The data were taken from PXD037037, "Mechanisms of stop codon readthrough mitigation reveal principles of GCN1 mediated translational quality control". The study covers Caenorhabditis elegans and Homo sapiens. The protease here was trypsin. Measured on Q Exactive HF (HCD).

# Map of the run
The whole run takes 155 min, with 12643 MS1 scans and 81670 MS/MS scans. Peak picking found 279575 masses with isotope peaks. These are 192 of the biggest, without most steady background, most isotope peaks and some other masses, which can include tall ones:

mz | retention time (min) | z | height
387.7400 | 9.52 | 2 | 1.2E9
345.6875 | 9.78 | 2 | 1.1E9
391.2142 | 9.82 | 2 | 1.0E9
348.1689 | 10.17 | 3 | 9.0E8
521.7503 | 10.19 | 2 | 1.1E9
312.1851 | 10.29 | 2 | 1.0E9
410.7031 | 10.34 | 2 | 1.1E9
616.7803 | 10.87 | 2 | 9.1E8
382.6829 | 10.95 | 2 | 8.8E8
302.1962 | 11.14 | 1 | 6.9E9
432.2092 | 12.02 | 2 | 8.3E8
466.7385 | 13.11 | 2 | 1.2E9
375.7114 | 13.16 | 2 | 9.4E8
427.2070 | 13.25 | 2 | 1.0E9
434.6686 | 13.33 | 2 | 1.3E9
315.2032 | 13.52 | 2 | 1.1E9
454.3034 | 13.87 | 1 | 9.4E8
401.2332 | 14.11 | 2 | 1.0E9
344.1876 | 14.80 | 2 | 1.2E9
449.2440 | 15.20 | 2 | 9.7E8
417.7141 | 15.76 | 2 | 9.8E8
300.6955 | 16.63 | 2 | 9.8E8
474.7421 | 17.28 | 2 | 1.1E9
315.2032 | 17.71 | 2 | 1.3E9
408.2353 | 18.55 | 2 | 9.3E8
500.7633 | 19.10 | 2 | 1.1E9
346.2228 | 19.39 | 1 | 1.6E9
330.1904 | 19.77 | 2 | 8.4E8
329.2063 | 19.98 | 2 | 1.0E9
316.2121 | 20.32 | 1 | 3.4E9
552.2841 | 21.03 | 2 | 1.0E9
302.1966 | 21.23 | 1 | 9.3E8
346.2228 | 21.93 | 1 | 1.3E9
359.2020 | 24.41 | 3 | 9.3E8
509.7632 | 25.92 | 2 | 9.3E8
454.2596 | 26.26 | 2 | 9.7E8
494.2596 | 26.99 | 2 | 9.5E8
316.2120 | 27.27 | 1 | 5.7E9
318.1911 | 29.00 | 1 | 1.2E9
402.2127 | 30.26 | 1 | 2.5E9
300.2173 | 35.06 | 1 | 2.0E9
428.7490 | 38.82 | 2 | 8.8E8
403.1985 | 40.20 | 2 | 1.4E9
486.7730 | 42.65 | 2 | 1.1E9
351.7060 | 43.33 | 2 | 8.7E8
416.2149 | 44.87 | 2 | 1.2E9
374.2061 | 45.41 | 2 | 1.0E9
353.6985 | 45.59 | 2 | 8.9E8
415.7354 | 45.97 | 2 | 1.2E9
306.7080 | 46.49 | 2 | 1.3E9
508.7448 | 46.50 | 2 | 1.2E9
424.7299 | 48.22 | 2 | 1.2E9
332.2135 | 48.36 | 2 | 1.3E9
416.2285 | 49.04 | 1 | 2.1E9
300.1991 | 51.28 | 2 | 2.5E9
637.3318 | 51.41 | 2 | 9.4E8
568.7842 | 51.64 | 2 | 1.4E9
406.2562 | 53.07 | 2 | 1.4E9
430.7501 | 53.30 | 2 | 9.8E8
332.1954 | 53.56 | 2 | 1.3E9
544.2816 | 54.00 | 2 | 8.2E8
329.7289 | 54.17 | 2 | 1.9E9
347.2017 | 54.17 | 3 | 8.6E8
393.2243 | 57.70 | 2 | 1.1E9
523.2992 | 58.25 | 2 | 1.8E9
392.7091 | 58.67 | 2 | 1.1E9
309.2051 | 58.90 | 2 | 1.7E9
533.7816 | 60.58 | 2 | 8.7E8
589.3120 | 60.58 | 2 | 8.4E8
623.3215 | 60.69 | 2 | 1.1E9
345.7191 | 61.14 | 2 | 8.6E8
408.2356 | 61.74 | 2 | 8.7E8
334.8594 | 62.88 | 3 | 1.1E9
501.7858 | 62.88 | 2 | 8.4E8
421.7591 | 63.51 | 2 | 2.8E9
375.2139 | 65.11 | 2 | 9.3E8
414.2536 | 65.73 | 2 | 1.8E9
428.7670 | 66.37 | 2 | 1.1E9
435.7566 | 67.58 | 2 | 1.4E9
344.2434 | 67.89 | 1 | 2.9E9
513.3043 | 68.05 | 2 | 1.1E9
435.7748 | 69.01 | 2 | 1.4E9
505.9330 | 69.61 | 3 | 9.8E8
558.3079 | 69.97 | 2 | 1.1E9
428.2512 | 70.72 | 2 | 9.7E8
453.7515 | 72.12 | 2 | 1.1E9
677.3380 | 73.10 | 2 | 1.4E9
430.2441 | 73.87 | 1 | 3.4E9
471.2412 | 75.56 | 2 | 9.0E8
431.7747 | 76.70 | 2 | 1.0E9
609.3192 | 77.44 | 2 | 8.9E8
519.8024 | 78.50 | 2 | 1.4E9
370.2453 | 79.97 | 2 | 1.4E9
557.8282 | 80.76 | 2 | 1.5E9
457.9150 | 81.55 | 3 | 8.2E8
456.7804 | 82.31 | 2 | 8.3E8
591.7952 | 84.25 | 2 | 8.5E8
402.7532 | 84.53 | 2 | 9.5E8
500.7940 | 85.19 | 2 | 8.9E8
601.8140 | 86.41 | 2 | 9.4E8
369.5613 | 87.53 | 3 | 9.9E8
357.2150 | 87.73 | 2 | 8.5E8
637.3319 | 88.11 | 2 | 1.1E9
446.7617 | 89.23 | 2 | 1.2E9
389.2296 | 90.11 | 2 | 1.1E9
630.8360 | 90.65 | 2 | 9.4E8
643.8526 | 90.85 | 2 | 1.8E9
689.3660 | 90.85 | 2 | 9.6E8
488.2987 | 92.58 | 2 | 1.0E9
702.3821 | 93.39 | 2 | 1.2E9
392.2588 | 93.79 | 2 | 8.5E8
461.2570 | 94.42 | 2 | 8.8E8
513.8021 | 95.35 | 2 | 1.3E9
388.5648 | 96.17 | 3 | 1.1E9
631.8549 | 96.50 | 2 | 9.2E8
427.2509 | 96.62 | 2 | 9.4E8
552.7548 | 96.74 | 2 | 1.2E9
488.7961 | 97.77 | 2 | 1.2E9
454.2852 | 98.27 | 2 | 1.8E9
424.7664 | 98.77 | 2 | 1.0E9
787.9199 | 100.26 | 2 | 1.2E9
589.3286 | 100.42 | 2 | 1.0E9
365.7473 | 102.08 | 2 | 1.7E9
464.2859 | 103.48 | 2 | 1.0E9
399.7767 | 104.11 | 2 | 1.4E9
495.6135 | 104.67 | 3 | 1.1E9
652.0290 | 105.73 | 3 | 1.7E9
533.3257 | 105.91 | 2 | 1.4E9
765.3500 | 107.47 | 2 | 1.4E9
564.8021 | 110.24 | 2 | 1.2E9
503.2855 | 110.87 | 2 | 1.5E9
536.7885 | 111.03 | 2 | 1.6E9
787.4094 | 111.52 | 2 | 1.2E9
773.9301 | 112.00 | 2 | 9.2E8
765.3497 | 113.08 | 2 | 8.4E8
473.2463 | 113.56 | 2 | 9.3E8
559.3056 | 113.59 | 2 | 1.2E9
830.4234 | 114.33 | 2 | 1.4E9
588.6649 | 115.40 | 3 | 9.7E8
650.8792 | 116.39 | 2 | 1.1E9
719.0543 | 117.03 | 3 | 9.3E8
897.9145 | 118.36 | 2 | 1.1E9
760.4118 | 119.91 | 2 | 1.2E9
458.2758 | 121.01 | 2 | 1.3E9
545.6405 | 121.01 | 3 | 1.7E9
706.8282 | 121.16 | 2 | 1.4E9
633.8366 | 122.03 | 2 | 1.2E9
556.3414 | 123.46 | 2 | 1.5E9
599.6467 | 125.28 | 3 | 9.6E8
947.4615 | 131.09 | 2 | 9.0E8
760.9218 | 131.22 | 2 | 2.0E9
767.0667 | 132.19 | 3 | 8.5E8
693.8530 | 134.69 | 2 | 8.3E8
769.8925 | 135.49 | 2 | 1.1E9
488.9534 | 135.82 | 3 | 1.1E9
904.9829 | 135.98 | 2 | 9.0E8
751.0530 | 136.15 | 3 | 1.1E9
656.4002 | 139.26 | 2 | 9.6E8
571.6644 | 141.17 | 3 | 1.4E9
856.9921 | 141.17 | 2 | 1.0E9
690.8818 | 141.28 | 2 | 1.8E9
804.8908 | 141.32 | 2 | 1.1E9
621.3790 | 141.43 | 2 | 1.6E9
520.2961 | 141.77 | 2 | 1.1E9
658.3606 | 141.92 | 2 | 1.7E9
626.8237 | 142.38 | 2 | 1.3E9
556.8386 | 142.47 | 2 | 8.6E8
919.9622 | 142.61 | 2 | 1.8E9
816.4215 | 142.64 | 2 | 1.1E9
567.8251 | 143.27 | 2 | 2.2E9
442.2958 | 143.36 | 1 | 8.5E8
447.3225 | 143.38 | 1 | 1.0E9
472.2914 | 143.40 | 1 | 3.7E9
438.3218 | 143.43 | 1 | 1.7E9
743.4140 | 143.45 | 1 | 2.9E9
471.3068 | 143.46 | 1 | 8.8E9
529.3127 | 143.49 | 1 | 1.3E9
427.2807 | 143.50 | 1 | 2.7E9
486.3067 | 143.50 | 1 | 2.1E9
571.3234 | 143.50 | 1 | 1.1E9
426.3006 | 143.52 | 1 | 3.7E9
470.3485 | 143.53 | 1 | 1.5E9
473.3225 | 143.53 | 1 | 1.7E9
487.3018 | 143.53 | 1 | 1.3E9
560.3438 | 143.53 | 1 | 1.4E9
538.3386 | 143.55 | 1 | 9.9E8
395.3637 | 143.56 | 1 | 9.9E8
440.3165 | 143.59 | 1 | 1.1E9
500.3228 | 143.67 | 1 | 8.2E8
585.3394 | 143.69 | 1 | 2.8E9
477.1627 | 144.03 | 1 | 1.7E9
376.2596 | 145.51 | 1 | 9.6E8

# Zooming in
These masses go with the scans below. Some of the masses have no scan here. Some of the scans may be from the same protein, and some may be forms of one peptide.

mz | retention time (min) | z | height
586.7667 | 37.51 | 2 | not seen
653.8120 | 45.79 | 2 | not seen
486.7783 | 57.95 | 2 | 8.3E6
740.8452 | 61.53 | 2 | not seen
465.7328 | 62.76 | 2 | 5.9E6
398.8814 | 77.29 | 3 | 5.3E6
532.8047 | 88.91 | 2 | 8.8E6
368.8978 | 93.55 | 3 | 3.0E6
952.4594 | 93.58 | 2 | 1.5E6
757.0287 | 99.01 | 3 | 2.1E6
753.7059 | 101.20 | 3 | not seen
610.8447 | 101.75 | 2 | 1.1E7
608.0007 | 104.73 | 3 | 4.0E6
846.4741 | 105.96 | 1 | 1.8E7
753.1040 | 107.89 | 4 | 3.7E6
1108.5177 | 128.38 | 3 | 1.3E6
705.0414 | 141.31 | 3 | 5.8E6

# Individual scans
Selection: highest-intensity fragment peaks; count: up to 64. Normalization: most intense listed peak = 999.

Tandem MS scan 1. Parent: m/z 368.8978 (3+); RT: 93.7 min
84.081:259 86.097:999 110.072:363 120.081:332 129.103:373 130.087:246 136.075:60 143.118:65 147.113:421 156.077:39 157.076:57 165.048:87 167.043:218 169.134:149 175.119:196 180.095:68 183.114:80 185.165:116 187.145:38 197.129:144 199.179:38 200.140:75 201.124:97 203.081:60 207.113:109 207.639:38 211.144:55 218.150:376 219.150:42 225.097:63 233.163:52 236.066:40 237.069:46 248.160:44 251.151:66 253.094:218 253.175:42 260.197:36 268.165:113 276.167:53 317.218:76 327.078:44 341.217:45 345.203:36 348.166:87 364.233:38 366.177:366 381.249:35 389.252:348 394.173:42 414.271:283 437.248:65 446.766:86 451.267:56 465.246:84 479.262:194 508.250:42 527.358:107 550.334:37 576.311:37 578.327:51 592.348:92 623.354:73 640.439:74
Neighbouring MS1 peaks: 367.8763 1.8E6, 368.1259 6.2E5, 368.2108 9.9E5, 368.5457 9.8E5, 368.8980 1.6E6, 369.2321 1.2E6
Possible sequences:
  VLDHLLPVAK - 0.99
From: C2H2-type domain-containing protein (CELE_Y6B3B.9, Q9U1T1)
Fragment assignments:
imm. K-NH3: 84.081
imm. L/I: 86.097
imm. H: 110.072
y1-H2O: 129.103
y1-NH3: 130.087
y1: 147.113
internal-PV-CO: 169.134
a2: 185.165
internal-PV: 197.129
y2-H2O: 200.140
y2-NH3: 201.124
y4++: 207.639
internal-LP: 211.144
y2: 218.150
internal-DH-CO: 225.097
internal-HL: 251.151
internal-DH: 253.094
internal-PVA: 268.165
y3: 317.218
internal-HLL: 364.233
internal-LDH: 366.177
internal-LPVA: 381.249
y7++: 389.252
y4: 414.271
a4: 437.248
y8++: 446.766
b4: 465.246
internal-LDHL: 479.262
y5: 527.358
a5: 550.334
b5: 578.327
y6: 640.439

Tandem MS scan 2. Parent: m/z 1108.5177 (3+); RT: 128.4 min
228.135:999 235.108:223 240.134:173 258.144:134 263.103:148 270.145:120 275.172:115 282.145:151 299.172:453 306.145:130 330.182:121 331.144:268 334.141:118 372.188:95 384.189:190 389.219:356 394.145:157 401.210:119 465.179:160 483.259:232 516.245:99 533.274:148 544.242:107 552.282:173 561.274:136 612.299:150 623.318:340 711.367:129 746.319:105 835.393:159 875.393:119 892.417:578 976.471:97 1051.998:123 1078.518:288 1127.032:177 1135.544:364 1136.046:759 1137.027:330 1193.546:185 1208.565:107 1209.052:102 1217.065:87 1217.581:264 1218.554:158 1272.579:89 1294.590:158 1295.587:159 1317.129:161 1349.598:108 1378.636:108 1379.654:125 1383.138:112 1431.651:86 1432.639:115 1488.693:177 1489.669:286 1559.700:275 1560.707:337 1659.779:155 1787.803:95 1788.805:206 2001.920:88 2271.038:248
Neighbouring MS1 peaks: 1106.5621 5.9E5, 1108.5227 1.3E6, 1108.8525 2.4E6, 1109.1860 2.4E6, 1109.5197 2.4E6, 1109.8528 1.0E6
Possible sequences: unassigned

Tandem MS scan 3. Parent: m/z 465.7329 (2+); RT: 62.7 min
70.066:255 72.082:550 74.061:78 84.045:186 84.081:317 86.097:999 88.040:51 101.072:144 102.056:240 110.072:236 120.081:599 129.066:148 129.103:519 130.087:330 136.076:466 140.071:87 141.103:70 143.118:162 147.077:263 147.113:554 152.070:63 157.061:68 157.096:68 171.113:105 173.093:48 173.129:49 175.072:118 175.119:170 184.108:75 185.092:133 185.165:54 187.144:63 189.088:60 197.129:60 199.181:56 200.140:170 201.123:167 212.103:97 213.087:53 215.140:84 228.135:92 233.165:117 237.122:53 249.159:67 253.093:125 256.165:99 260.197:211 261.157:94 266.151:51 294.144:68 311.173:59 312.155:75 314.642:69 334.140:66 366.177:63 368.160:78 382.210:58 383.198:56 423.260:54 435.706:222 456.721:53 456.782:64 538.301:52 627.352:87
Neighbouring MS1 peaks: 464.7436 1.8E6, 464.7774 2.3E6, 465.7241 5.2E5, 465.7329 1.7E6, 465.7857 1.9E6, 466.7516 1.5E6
Possible sequences:
  SSEGFYLK - 0.95
From: Eukaryotic translation initiation factor 2A (eif-2A, Q19052)
Fragment assignments:
imm. E-H2O: 84.045
imm. K-NH3: 84.081
imm. L/I: 86.097
imm. E: 102.056
imm. F: 120.081
y1-H2O: 129.103
y1-NH3: 130.087
imm. Y: 136.076
a2: 147.077
y1: 147.113
b2-H2O: 157.061
b2: 175.072
y2: 260.197
internal-EGF: 334.140
internal-GFY: 368.160
y3: 423.260
y5: 627.352

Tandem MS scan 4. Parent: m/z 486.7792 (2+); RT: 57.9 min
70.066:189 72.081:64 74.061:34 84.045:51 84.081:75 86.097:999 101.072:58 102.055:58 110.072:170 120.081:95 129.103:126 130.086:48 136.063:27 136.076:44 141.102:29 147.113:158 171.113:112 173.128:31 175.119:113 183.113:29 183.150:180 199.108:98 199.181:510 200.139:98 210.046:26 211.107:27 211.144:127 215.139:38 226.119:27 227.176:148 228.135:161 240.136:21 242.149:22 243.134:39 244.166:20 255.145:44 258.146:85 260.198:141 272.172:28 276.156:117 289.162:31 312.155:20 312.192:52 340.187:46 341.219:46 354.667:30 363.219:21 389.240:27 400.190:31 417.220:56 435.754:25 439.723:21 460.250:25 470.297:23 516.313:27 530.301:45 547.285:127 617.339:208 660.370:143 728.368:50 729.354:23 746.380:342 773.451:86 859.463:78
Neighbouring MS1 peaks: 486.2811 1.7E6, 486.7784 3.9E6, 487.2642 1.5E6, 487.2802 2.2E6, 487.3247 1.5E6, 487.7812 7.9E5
Possible sequences:
  TPLLSSTPR as its M+1 isotope - 0.90
From: Nucleoporin_N domain-containing protein (npp-8, Q95Y15)
Fragment assignments:
imm. P: 70.066
a1: 74.061
imm. L/I: 86.097
a2: 171.113
y1: 175.119
b2: 199.108
y2-NH3: 255.145
y2: 272.172
b3: 312.192
y8++: 435.754
y4: 460.250
y5: 547.285
y6: 660.370
y7: 773.451

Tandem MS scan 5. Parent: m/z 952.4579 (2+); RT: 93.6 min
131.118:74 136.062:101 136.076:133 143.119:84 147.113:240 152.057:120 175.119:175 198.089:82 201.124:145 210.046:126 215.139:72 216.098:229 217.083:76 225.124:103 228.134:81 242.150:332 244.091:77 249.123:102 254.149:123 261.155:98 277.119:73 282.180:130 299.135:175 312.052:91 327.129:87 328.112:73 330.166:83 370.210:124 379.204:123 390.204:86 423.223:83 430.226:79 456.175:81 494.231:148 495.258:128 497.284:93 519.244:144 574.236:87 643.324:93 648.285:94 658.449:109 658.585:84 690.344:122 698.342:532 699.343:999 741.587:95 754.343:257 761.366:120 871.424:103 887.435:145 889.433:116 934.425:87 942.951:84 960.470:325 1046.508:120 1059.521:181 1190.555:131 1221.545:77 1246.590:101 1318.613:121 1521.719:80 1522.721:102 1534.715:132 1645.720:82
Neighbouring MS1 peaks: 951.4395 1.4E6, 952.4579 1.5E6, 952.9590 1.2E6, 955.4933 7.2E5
Possible sequences:
  LQQSEQMVAQLEEENK - 0.99
From: Kinesin light chain (klc-2, P46822)
Fragment assignments:
y1: 147.113
b2-NH3: 225.124
b2: 242.150
y2: 261.155
b3: 370.210
y3: 390.204
y4: 519.244
y5: 648.285
y6: 761.366
y7-H2O: 871.424
y7: 889.433
y8: 960.470
y9: 1059.521
y10: 1190.555
y11: 1318.613
y13: 1534.715
y14-NH3: 1645.720

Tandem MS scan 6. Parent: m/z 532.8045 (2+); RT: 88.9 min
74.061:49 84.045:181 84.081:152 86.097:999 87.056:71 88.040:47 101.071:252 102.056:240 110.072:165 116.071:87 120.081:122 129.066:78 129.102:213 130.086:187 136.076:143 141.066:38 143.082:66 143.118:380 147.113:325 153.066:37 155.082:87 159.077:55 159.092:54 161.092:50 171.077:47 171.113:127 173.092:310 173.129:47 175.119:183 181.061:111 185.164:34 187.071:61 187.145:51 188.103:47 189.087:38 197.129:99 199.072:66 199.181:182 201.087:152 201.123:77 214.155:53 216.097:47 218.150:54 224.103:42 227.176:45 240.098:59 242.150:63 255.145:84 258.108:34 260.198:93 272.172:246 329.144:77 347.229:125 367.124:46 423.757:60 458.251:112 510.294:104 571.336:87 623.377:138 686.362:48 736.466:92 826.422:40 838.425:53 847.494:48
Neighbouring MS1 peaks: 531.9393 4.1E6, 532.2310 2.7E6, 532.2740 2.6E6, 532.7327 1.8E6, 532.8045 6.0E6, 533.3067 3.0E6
Possible sequences:
  AEQILYSLK - 0.99
From: Nucleoporin_N domain-containing protein (npp-8, Q95Y15)
Fragment assignments:
imm. E-H2O: 84.045
imm. K-NH3: 84.081
imm. L/I: 86.097
imm. Q: 101.071
imm. E: 102.056
y1-H2O: 129.102
y1-NH3: 130.086
imm. Y: 136.076
y1: 147.113
a2: 173.092
b2: 201.087
y2: 260.198
b3: 329.144
y3: 347.229
y7-H2O++: 423.757
y4: 510.294
y5: 623.377
y6: 736.466
y7-NH3: 847.494

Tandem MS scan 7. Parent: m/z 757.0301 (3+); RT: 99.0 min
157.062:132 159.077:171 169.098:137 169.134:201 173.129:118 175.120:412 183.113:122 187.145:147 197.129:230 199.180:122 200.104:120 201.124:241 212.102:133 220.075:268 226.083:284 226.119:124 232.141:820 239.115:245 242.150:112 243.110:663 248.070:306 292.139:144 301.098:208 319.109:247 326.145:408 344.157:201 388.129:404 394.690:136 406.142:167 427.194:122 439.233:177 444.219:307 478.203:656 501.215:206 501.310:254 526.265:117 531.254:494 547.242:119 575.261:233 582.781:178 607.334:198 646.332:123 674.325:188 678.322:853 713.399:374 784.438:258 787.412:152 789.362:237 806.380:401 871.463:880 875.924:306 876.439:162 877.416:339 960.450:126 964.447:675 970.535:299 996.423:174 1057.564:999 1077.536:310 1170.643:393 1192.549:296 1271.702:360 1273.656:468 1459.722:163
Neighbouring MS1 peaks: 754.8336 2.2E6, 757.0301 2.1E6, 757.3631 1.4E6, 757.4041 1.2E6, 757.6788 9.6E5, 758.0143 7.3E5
Possible sequences:
  C(+57.02)SASIPGHGEPVISAQFSPDGR - 0.99
From: NLE domain-containing protein (gldi-1, Q9TYV3)
Fragment assignments:
internal-SA: 159.077
internal-PV-CO: 169.134
internal-SI-CO: 173.129
y1: 175.120
internal-SI-H2O: 183.113
internal-PV: 197.129
internal-AQ: 200.104
internal-SI: 201.124
a2: 220.075
y2: 232.141
b2: 248.070
internal-PGH: 292.139
b3-H2O: 301.098
b3: 319.109
b4-H2O: 388.129
y7-H2O++: 394.690
b4: 406.142
y4-NH3: 427.194
y4: 444.219
internal-PGHGE: 478.203
b5-H2O: 501.215
y5: 531.254
b11++: 547.242
internal-PGHGEP: 575.261
y6: 678.322
y7-NH3: 789.362
y7: 806.380
y17++: 875.924
y8: 877.416
y9: 964.447
b10: 996.423
y10: 1077.536
b12: 1192.549
y12: 1273.656
y14: 1459.722
Further peaks fit a co-eluting peptide: NQTLSVSAPDLAAAR, charge 2, m/z 757.40; its peaks: b2 243.110, b3 344.157, y7 713.399, y8 784.438, y9 871.463, y10 970.535, y11 1057.564, y12 1170.643, y13 1271.702

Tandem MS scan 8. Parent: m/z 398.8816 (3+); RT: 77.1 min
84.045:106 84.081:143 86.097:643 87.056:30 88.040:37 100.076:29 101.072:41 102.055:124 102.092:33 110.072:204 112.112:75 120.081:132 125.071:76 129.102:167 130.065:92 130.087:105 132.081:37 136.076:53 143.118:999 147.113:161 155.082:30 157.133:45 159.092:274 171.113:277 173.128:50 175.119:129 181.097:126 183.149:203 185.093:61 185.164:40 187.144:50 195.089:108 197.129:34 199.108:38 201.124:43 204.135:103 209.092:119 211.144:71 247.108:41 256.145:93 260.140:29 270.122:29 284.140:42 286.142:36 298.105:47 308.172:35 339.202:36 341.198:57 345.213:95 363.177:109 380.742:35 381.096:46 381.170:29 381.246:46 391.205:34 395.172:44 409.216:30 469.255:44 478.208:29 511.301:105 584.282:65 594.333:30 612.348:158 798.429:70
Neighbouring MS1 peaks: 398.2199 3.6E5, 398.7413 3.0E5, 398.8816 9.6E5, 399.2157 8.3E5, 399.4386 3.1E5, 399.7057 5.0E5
Possible sequences:
  GIEPWTLGHGK - 0.99
From: Electron transfer flavoprotein-ubiquinone oxidoreductase, mitochondrial (let-721, Q11190)
Fragment assignments:
imm. E-H2O: 84.045
imm. K-NH3: 84.081
imm. L/I: 86.097
imm. E: 102.055
imm. H: 110.072
y1-H2O: 129.102
y1-NH3: 130.087
a2: 143.118
y1: 147.113
imm. W: 159.092
b2: 171.113
internal-GH: 195.089
y2: 204.135
internal-PW-CO: 256.145
internal-PW: 284.140
internal-LGH: 308.172
y3: 341.198
y7-NH3++: 391.205
y5: 511.301
y6-H2O: 594.333
y6: 612.348
y7: 798.429

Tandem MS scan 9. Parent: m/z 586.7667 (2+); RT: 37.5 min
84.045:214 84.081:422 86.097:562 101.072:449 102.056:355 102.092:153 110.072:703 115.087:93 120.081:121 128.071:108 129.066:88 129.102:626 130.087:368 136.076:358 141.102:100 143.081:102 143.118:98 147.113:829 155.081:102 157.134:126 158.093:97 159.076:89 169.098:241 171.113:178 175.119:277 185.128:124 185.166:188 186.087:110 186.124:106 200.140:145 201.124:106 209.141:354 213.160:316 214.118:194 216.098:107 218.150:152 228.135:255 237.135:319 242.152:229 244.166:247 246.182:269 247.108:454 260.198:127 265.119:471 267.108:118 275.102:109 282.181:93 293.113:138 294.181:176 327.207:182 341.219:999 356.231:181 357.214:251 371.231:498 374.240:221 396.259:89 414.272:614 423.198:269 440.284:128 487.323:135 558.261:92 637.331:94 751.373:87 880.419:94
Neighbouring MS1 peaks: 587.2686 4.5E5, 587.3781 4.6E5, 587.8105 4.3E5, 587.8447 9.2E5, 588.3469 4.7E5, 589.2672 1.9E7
Possible sequences:
  EYENTGNFAK - 0.99
From: NAM-associated domain-containing protein (CELE_D2005.7, B3WFW4)
Fragment assignments:
imm. E-H2O: 84.045
imm. K-NH3: 84.081
a1: 102.056
imm. F: 120.081
y1-H2O: 129.102
y1-NH3: 130.087
imm. Y: 136.076
y1: 147.113
y2-H2O: 200.140
y2-NH3: 201.124
y2: 218.150
a2: 265.119
b2-H2O: 275.102
b2: 293.113
y6: 637.331
y7: 751.373
y8: 880.419

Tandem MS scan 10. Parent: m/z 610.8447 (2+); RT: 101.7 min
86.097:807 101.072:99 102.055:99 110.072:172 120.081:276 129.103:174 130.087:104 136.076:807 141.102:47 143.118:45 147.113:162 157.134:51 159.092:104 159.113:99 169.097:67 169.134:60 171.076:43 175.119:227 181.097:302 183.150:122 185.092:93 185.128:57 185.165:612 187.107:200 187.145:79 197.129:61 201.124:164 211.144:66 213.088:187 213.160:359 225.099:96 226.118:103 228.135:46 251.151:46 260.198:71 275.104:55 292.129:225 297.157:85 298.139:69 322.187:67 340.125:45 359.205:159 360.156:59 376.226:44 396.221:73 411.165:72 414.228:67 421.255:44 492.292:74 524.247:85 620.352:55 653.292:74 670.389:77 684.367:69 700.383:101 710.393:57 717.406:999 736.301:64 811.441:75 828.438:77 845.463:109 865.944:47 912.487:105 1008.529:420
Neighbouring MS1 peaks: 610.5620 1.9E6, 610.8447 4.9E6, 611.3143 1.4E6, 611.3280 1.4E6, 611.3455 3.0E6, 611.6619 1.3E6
Possible sequences:
  LVYQPQAVFR - 0.99
From: NLE domain-containing protein (gldi-1, Q9TYV3)
Fragment assignments:
imm. L/I: 86.097
imm. Q: 101.072
imm. F: 120.081
imm. Y: 136.076
y1: 175.119
a2: 185.165
b2: 213.160
internal-QP: 226.118
internal-YQ: 292.129
internal-PQA: 297.157
y2: 322.187
y6++: 359.205
b3: 376.226
internal-PQAV: 396.221
y3: 421.255
y4: 492.292
y5: 620.352
y6-NH3: 700.383
y6: 717.406
y7-NH3: 828.438
y7: 845.463
y8: 1008.529

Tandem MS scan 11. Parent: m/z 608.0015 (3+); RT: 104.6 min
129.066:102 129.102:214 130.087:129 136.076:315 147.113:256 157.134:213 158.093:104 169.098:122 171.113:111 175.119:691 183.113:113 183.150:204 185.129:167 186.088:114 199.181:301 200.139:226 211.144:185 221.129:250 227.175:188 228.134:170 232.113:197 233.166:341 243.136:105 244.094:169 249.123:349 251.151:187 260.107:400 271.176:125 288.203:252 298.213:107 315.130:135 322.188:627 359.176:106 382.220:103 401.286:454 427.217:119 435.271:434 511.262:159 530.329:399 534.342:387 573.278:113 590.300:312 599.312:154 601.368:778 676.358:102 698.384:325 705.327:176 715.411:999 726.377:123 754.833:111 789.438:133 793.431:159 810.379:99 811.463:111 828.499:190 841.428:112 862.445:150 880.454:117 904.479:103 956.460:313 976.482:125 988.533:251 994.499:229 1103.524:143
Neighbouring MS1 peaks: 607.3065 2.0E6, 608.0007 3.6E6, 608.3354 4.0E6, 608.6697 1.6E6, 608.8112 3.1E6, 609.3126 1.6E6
Possible sequences:
  LAHLVSDGSNLNAELIR - 0.99
From: Nucleoporin_N domain-containing protein (npp-8, Q95Y15)
Fragment assignments:
a2: 157.134
y1-NH3: 158.093
y1: 175.119
b2: 185.129
internal-NA: 186.088
internal-LI-CO: 199.181
internal-NL-CO: 200.139
internal-LI: 227.175
internal-NL: 228.134
internal-EL: 243.136
internal-HL: 251.151
y2-NH3: 271.176
y2: 288.203
internal-NAE: 315.130
b3: 322.188
y3: 401.286
b4: 435.271
y4: 530.329
b5: 534.342
y5: 601.368
y6-NH3: 698.384
y6: 715.411
b8: 793.431
y7-NH3: 811.463
y7: 828.499
b9-H2O: 862.445
b9: 880.454
b10-H2O: 976.482
b10: 994.499

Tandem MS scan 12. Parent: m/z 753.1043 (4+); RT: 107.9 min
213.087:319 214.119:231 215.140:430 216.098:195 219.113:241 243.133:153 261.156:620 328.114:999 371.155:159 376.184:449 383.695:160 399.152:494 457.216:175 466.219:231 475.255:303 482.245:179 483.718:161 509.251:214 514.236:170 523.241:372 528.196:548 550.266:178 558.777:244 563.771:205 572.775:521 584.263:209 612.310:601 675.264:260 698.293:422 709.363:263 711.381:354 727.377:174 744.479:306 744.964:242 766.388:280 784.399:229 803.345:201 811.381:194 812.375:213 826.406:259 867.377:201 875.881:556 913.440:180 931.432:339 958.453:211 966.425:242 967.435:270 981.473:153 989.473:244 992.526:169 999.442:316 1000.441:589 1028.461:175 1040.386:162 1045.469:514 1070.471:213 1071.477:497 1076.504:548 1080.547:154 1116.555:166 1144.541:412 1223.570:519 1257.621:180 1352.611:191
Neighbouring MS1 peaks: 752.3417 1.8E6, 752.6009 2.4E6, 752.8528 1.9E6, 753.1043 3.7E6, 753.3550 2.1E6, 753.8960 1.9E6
Possible sequences:
  ELARQEGM(+15.99)NVIPDDAEFSYDVHVDNK as its M+2 isotope - 0.99
From: Mitochondrial Ribosomal Protein, Large (mrpl-20, Q9NAG2)
Fragment assignments:
internal-PD: 213.087
internal-NV: 214.119
a2: 215.140
b2: 243.133
y2: 261.156
internal-PDD: 328.114
y3: 376.184
b7-H2O++: 383.695
internal-PDDA: 399.152
b8-H2O++: 457.216
b8++: 466.219
y4: 475.255
b9-H2O++: 514.236
b9++: 523.241
internal-PDDAE: 528.196
b10-H2O++: 563.771
b10++: 572.775
y15+++: 584.263
y5: 612.310
internal-PDDAEF: 675.264
b6-H2O: 709.363
y6: 711.381
b6: 727.377
b7-H2O: 766.388
b7: 784.399
y7: 826.406
y15-NH3++: 867.377
y15++: 875.881
b8: 931.432
b9-CH4SO: 981.473
y8: 989.473
b9: 1045.469
y9: 1076.504
b10-CH4SO: 1080.547
a10: 1116.555
b10: 1144.541
y10: 1223.570
b11: 1257.621
y11: 1352.611

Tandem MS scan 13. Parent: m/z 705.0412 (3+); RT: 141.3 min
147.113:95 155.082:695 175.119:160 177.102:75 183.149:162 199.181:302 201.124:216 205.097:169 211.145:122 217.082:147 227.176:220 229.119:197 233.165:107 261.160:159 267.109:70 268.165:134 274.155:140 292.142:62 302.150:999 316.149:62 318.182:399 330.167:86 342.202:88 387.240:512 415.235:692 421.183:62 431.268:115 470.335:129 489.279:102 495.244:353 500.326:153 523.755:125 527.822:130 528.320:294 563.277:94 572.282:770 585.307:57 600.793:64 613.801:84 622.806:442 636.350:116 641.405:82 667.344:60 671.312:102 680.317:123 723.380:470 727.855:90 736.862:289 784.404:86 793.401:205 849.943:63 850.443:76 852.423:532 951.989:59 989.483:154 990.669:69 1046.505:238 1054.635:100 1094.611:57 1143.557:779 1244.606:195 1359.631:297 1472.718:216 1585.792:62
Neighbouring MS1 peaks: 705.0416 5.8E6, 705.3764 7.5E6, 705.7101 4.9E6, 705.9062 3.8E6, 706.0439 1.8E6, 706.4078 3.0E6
Possible sequences:
  IPGFLIIDTPGHESFSNLR - 0.99
From: Eukaryotic translation initiation factor 5B (iffb-1, G5EGT7)
Fragment assignments:
internal-PG: 155.082
y1: 175.119
internal-GF-CO: 177.102
a2: 183.149
internal-LI-CO: 199.181
internal-ID-CO: 201.124
internal-GF: 205.097
b2: 211.145
internal-DT: 217.082
internal-LI: 227.176
internal-ID: 229.119
internal-FL-CO: 233.165
internal-FL: 261.160
internal-HE: 267.109
b3: 268.165
internal-PGH: 292.142
internal-PGF: 302.150
internal-GFL: 318.182
internal-IDT: 330.167
internal-IID: 342.202
a4: 387.240
b4: 415.235
internal-PGHE: 421.183
internal-GFLI: 431.268
y4: 489.279
y8++: 495.244
a5: 500.326
y9++: 523.755
b5: 528.320
y10-H2O++: 563.277
y10++: 572.282
y11-H2O++: 613.801
y11++: 622.806
y5: 636.350
b6: 641.405
y18+++: 667.344
y12-H2O++: 671.312
y12++: 680.317
y6: 723.380
y13-H2O++: 727.855
y13++: 736.862
y14-H2O++: 784.404
y14++: 793.401
y15++: 849.943
y15++ iso1: 850.443
y7: 852.423
y17++: 951.989
y8: 989.483
y9: 1046.505
y10: 1143.557
y11: 1244.606
y12: 1359.631
y13: 1472.718
y14: 1585.792

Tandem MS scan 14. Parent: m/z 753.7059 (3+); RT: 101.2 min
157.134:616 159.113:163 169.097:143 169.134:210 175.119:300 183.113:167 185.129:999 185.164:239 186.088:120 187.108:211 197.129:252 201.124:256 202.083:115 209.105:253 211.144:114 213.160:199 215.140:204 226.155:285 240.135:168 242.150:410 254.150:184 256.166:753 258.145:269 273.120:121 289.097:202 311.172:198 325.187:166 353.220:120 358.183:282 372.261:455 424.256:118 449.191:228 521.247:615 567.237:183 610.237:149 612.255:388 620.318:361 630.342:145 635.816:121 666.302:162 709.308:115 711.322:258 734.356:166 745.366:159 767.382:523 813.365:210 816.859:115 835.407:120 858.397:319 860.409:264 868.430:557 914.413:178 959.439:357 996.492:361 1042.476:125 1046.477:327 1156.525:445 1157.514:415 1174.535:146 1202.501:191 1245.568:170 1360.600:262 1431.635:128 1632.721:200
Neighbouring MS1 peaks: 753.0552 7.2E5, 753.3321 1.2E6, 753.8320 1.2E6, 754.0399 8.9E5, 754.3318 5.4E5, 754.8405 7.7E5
Possible sequences:
  LAALSVASNADAQWDDEEPKK as its M+1 isotope - 0.99
From: Eukaryotic translation initiation factor 5B (iffb-1, G5EGT7)
Fragment assignments:
a2: 157.134
b2: 185.129
internal-SVA-H2O: 240.135
y4-H2O++: 242.150
b3: 256.166
internal-SVA: 258.145
internal-ASN: 273.120
y3: 372.261
y5: 630.342
y6: 745.366
y14++: 816.859
y7: 860.409
b11-NH3: 996.492
y8: 1046.477
y9-H2O: 1156.525
y9-NH3: 1157.514
y9: 1174.535
y10: 1245.568
y11: 1360.600
y12: 1431.635
y14: 1632.721

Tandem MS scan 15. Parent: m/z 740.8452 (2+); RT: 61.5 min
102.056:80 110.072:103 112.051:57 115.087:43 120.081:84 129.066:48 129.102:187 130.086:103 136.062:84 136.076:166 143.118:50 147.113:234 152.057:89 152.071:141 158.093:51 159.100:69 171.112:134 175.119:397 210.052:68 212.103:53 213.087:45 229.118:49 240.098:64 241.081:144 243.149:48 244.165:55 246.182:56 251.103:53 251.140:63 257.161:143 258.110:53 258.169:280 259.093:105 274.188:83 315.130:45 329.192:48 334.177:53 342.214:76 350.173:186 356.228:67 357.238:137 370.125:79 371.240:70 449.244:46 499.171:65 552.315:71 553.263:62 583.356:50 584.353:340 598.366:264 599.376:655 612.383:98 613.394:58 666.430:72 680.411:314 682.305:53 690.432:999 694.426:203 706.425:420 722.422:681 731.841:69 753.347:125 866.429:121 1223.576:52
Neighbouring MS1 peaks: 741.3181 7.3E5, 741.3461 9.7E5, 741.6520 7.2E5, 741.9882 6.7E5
Possible sequences:
  QEEEVIAENYEK - 0.99
From: WW domain-containing protein (pqbp-1.1, O16786)
Fragment assignments:
imm. E: 102.056
y1-H2O: 129.102
y1-NH3: 130.086
imm. Y: 136.076
y1: 147.113
b2-H2O: 240.098
b2-NH3: 241.081
b2: 258.110
b3-NH3: 370.125
b4-NH3: 499.171
y4: 553.263
y5: 682.305
prec-H2O++: 731.841
y6: 753.347
y7: 866.429
y10: 1223.576

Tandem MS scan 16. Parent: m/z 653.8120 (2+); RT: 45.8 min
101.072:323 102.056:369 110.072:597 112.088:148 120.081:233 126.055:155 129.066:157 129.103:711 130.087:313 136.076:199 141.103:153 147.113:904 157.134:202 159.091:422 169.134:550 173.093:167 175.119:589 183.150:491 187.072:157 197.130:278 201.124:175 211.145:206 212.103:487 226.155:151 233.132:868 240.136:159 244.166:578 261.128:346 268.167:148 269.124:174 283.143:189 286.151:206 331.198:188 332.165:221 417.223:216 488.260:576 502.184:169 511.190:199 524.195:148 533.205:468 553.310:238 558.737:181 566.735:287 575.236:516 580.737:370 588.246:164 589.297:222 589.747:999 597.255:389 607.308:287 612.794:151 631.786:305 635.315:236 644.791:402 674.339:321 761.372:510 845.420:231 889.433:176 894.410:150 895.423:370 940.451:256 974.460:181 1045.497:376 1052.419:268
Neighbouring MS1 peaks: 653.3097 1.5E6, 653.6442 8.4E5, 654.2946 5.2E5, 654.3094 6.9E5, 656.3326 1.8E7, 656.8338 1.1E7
Possible sequences:
  M(+15.99)LAETHFESPK as its M+1 isotope - 0.99
From: Eukaryotic translation initiation factor 2A (eif-2A, Q19052)
Fragment assignments:
imm. E: 102.056
imm. H: 110.072
imm. F: 120.081
y1-H2O: 129.103
y1-NH3: 130.087
y1: 147.113
b2-CH4SO: 197.130
y2-H2O: 226.155
a2: 233.132
y2: 244.166
b2: 261.128
b3-CH4SO: 268.167
y3: 331.198
b3: 332.165
y5-H2O: 589.297
y5: 607.308
b6-CH4SO: 635.315
prec-NH3++: 644.791
y7: 845.420
y8: 974.460
y9: 1045.497

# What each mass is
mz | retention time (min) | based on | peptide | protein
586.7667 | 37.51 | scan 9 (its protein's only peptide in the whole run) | EYENTGNFAK | NAM-associated domain-containing protein (B3WFW4) (rests on one peptide)
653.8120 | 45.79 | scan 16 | M(+15.99)LAETHFESPK as its M+1 isotope | eif-2A
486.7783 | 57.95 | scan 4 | TPLLSSTPR as its M+1 isotope | npp-8
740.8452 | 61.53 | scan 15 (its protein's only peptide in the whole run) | QEEEVIAENYEK | pqbp-1.1 (rests on one peptide)
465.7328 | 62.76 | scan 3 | SSEGFYLK | eif-2A
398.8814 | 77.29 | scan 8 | GIEPWTLGHGK | let-721
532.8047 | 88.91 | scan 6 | AEQILYSLK | npp-8
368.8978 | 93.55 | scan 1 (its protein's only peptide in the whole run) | VLDHLLPVAK | C2H2-type domain-containing protein (Q9U1T1) (rests on one peptide)
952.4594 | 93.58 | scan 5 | LQQSEQMVAQLEEENK | klc-2
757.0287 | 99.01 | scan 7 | C(+57.02)SASIPGHGEPVISAQFSPDGR | gldi-1
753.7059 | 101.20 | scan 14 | LAALSVASNADAQWDDEEPKK as its M+1 isotope | iffb-1
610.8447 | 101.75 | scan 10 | LVYQPQAVFR | gldi-1
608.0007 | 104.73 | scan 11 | LAHLVSDGSNLNAELIR | npp-8
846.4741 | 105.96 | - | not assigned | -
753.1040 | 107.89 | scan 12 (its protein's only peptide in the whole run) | ELARQEGM(+15.99)NVIPDDAEFSYDVHVDNK as its M+2 isotope | mrpl-20 (rests on one peptide)
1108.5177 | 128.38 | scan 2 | not assigned | -
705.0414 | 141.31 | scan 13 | IPGFLIIDTPGHESFSNLR | iffb-1

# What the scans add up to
- Scans 3 and 16: 2 peptides of Eukaryotic translation initiation factor 2A (eif-2A, Q19052). These scans cover residues 11-18 and 400-410 of its 570 residues.
- Scans 4, 6 and 11: 3 peptides of Nucleoporin_N domain-containing protein (npp-8, Q95Y15). These scans cover residues 556-564, 602-610 and 786-802 of its 1340 residues.
- Scans 7 and 10: 2 peptides of NLE domain-containing protein (gldi-1, Q9TYV3). These scans cover residues 81-90 and 97-118 of its 473 residues.
- Scans 13 and 14: 2 peptides of Eukaryotic translation initiation factor 5B (iffb-1, G5EGT7). These scans cover residues 24-44 and 548-566 of its 1074 residues.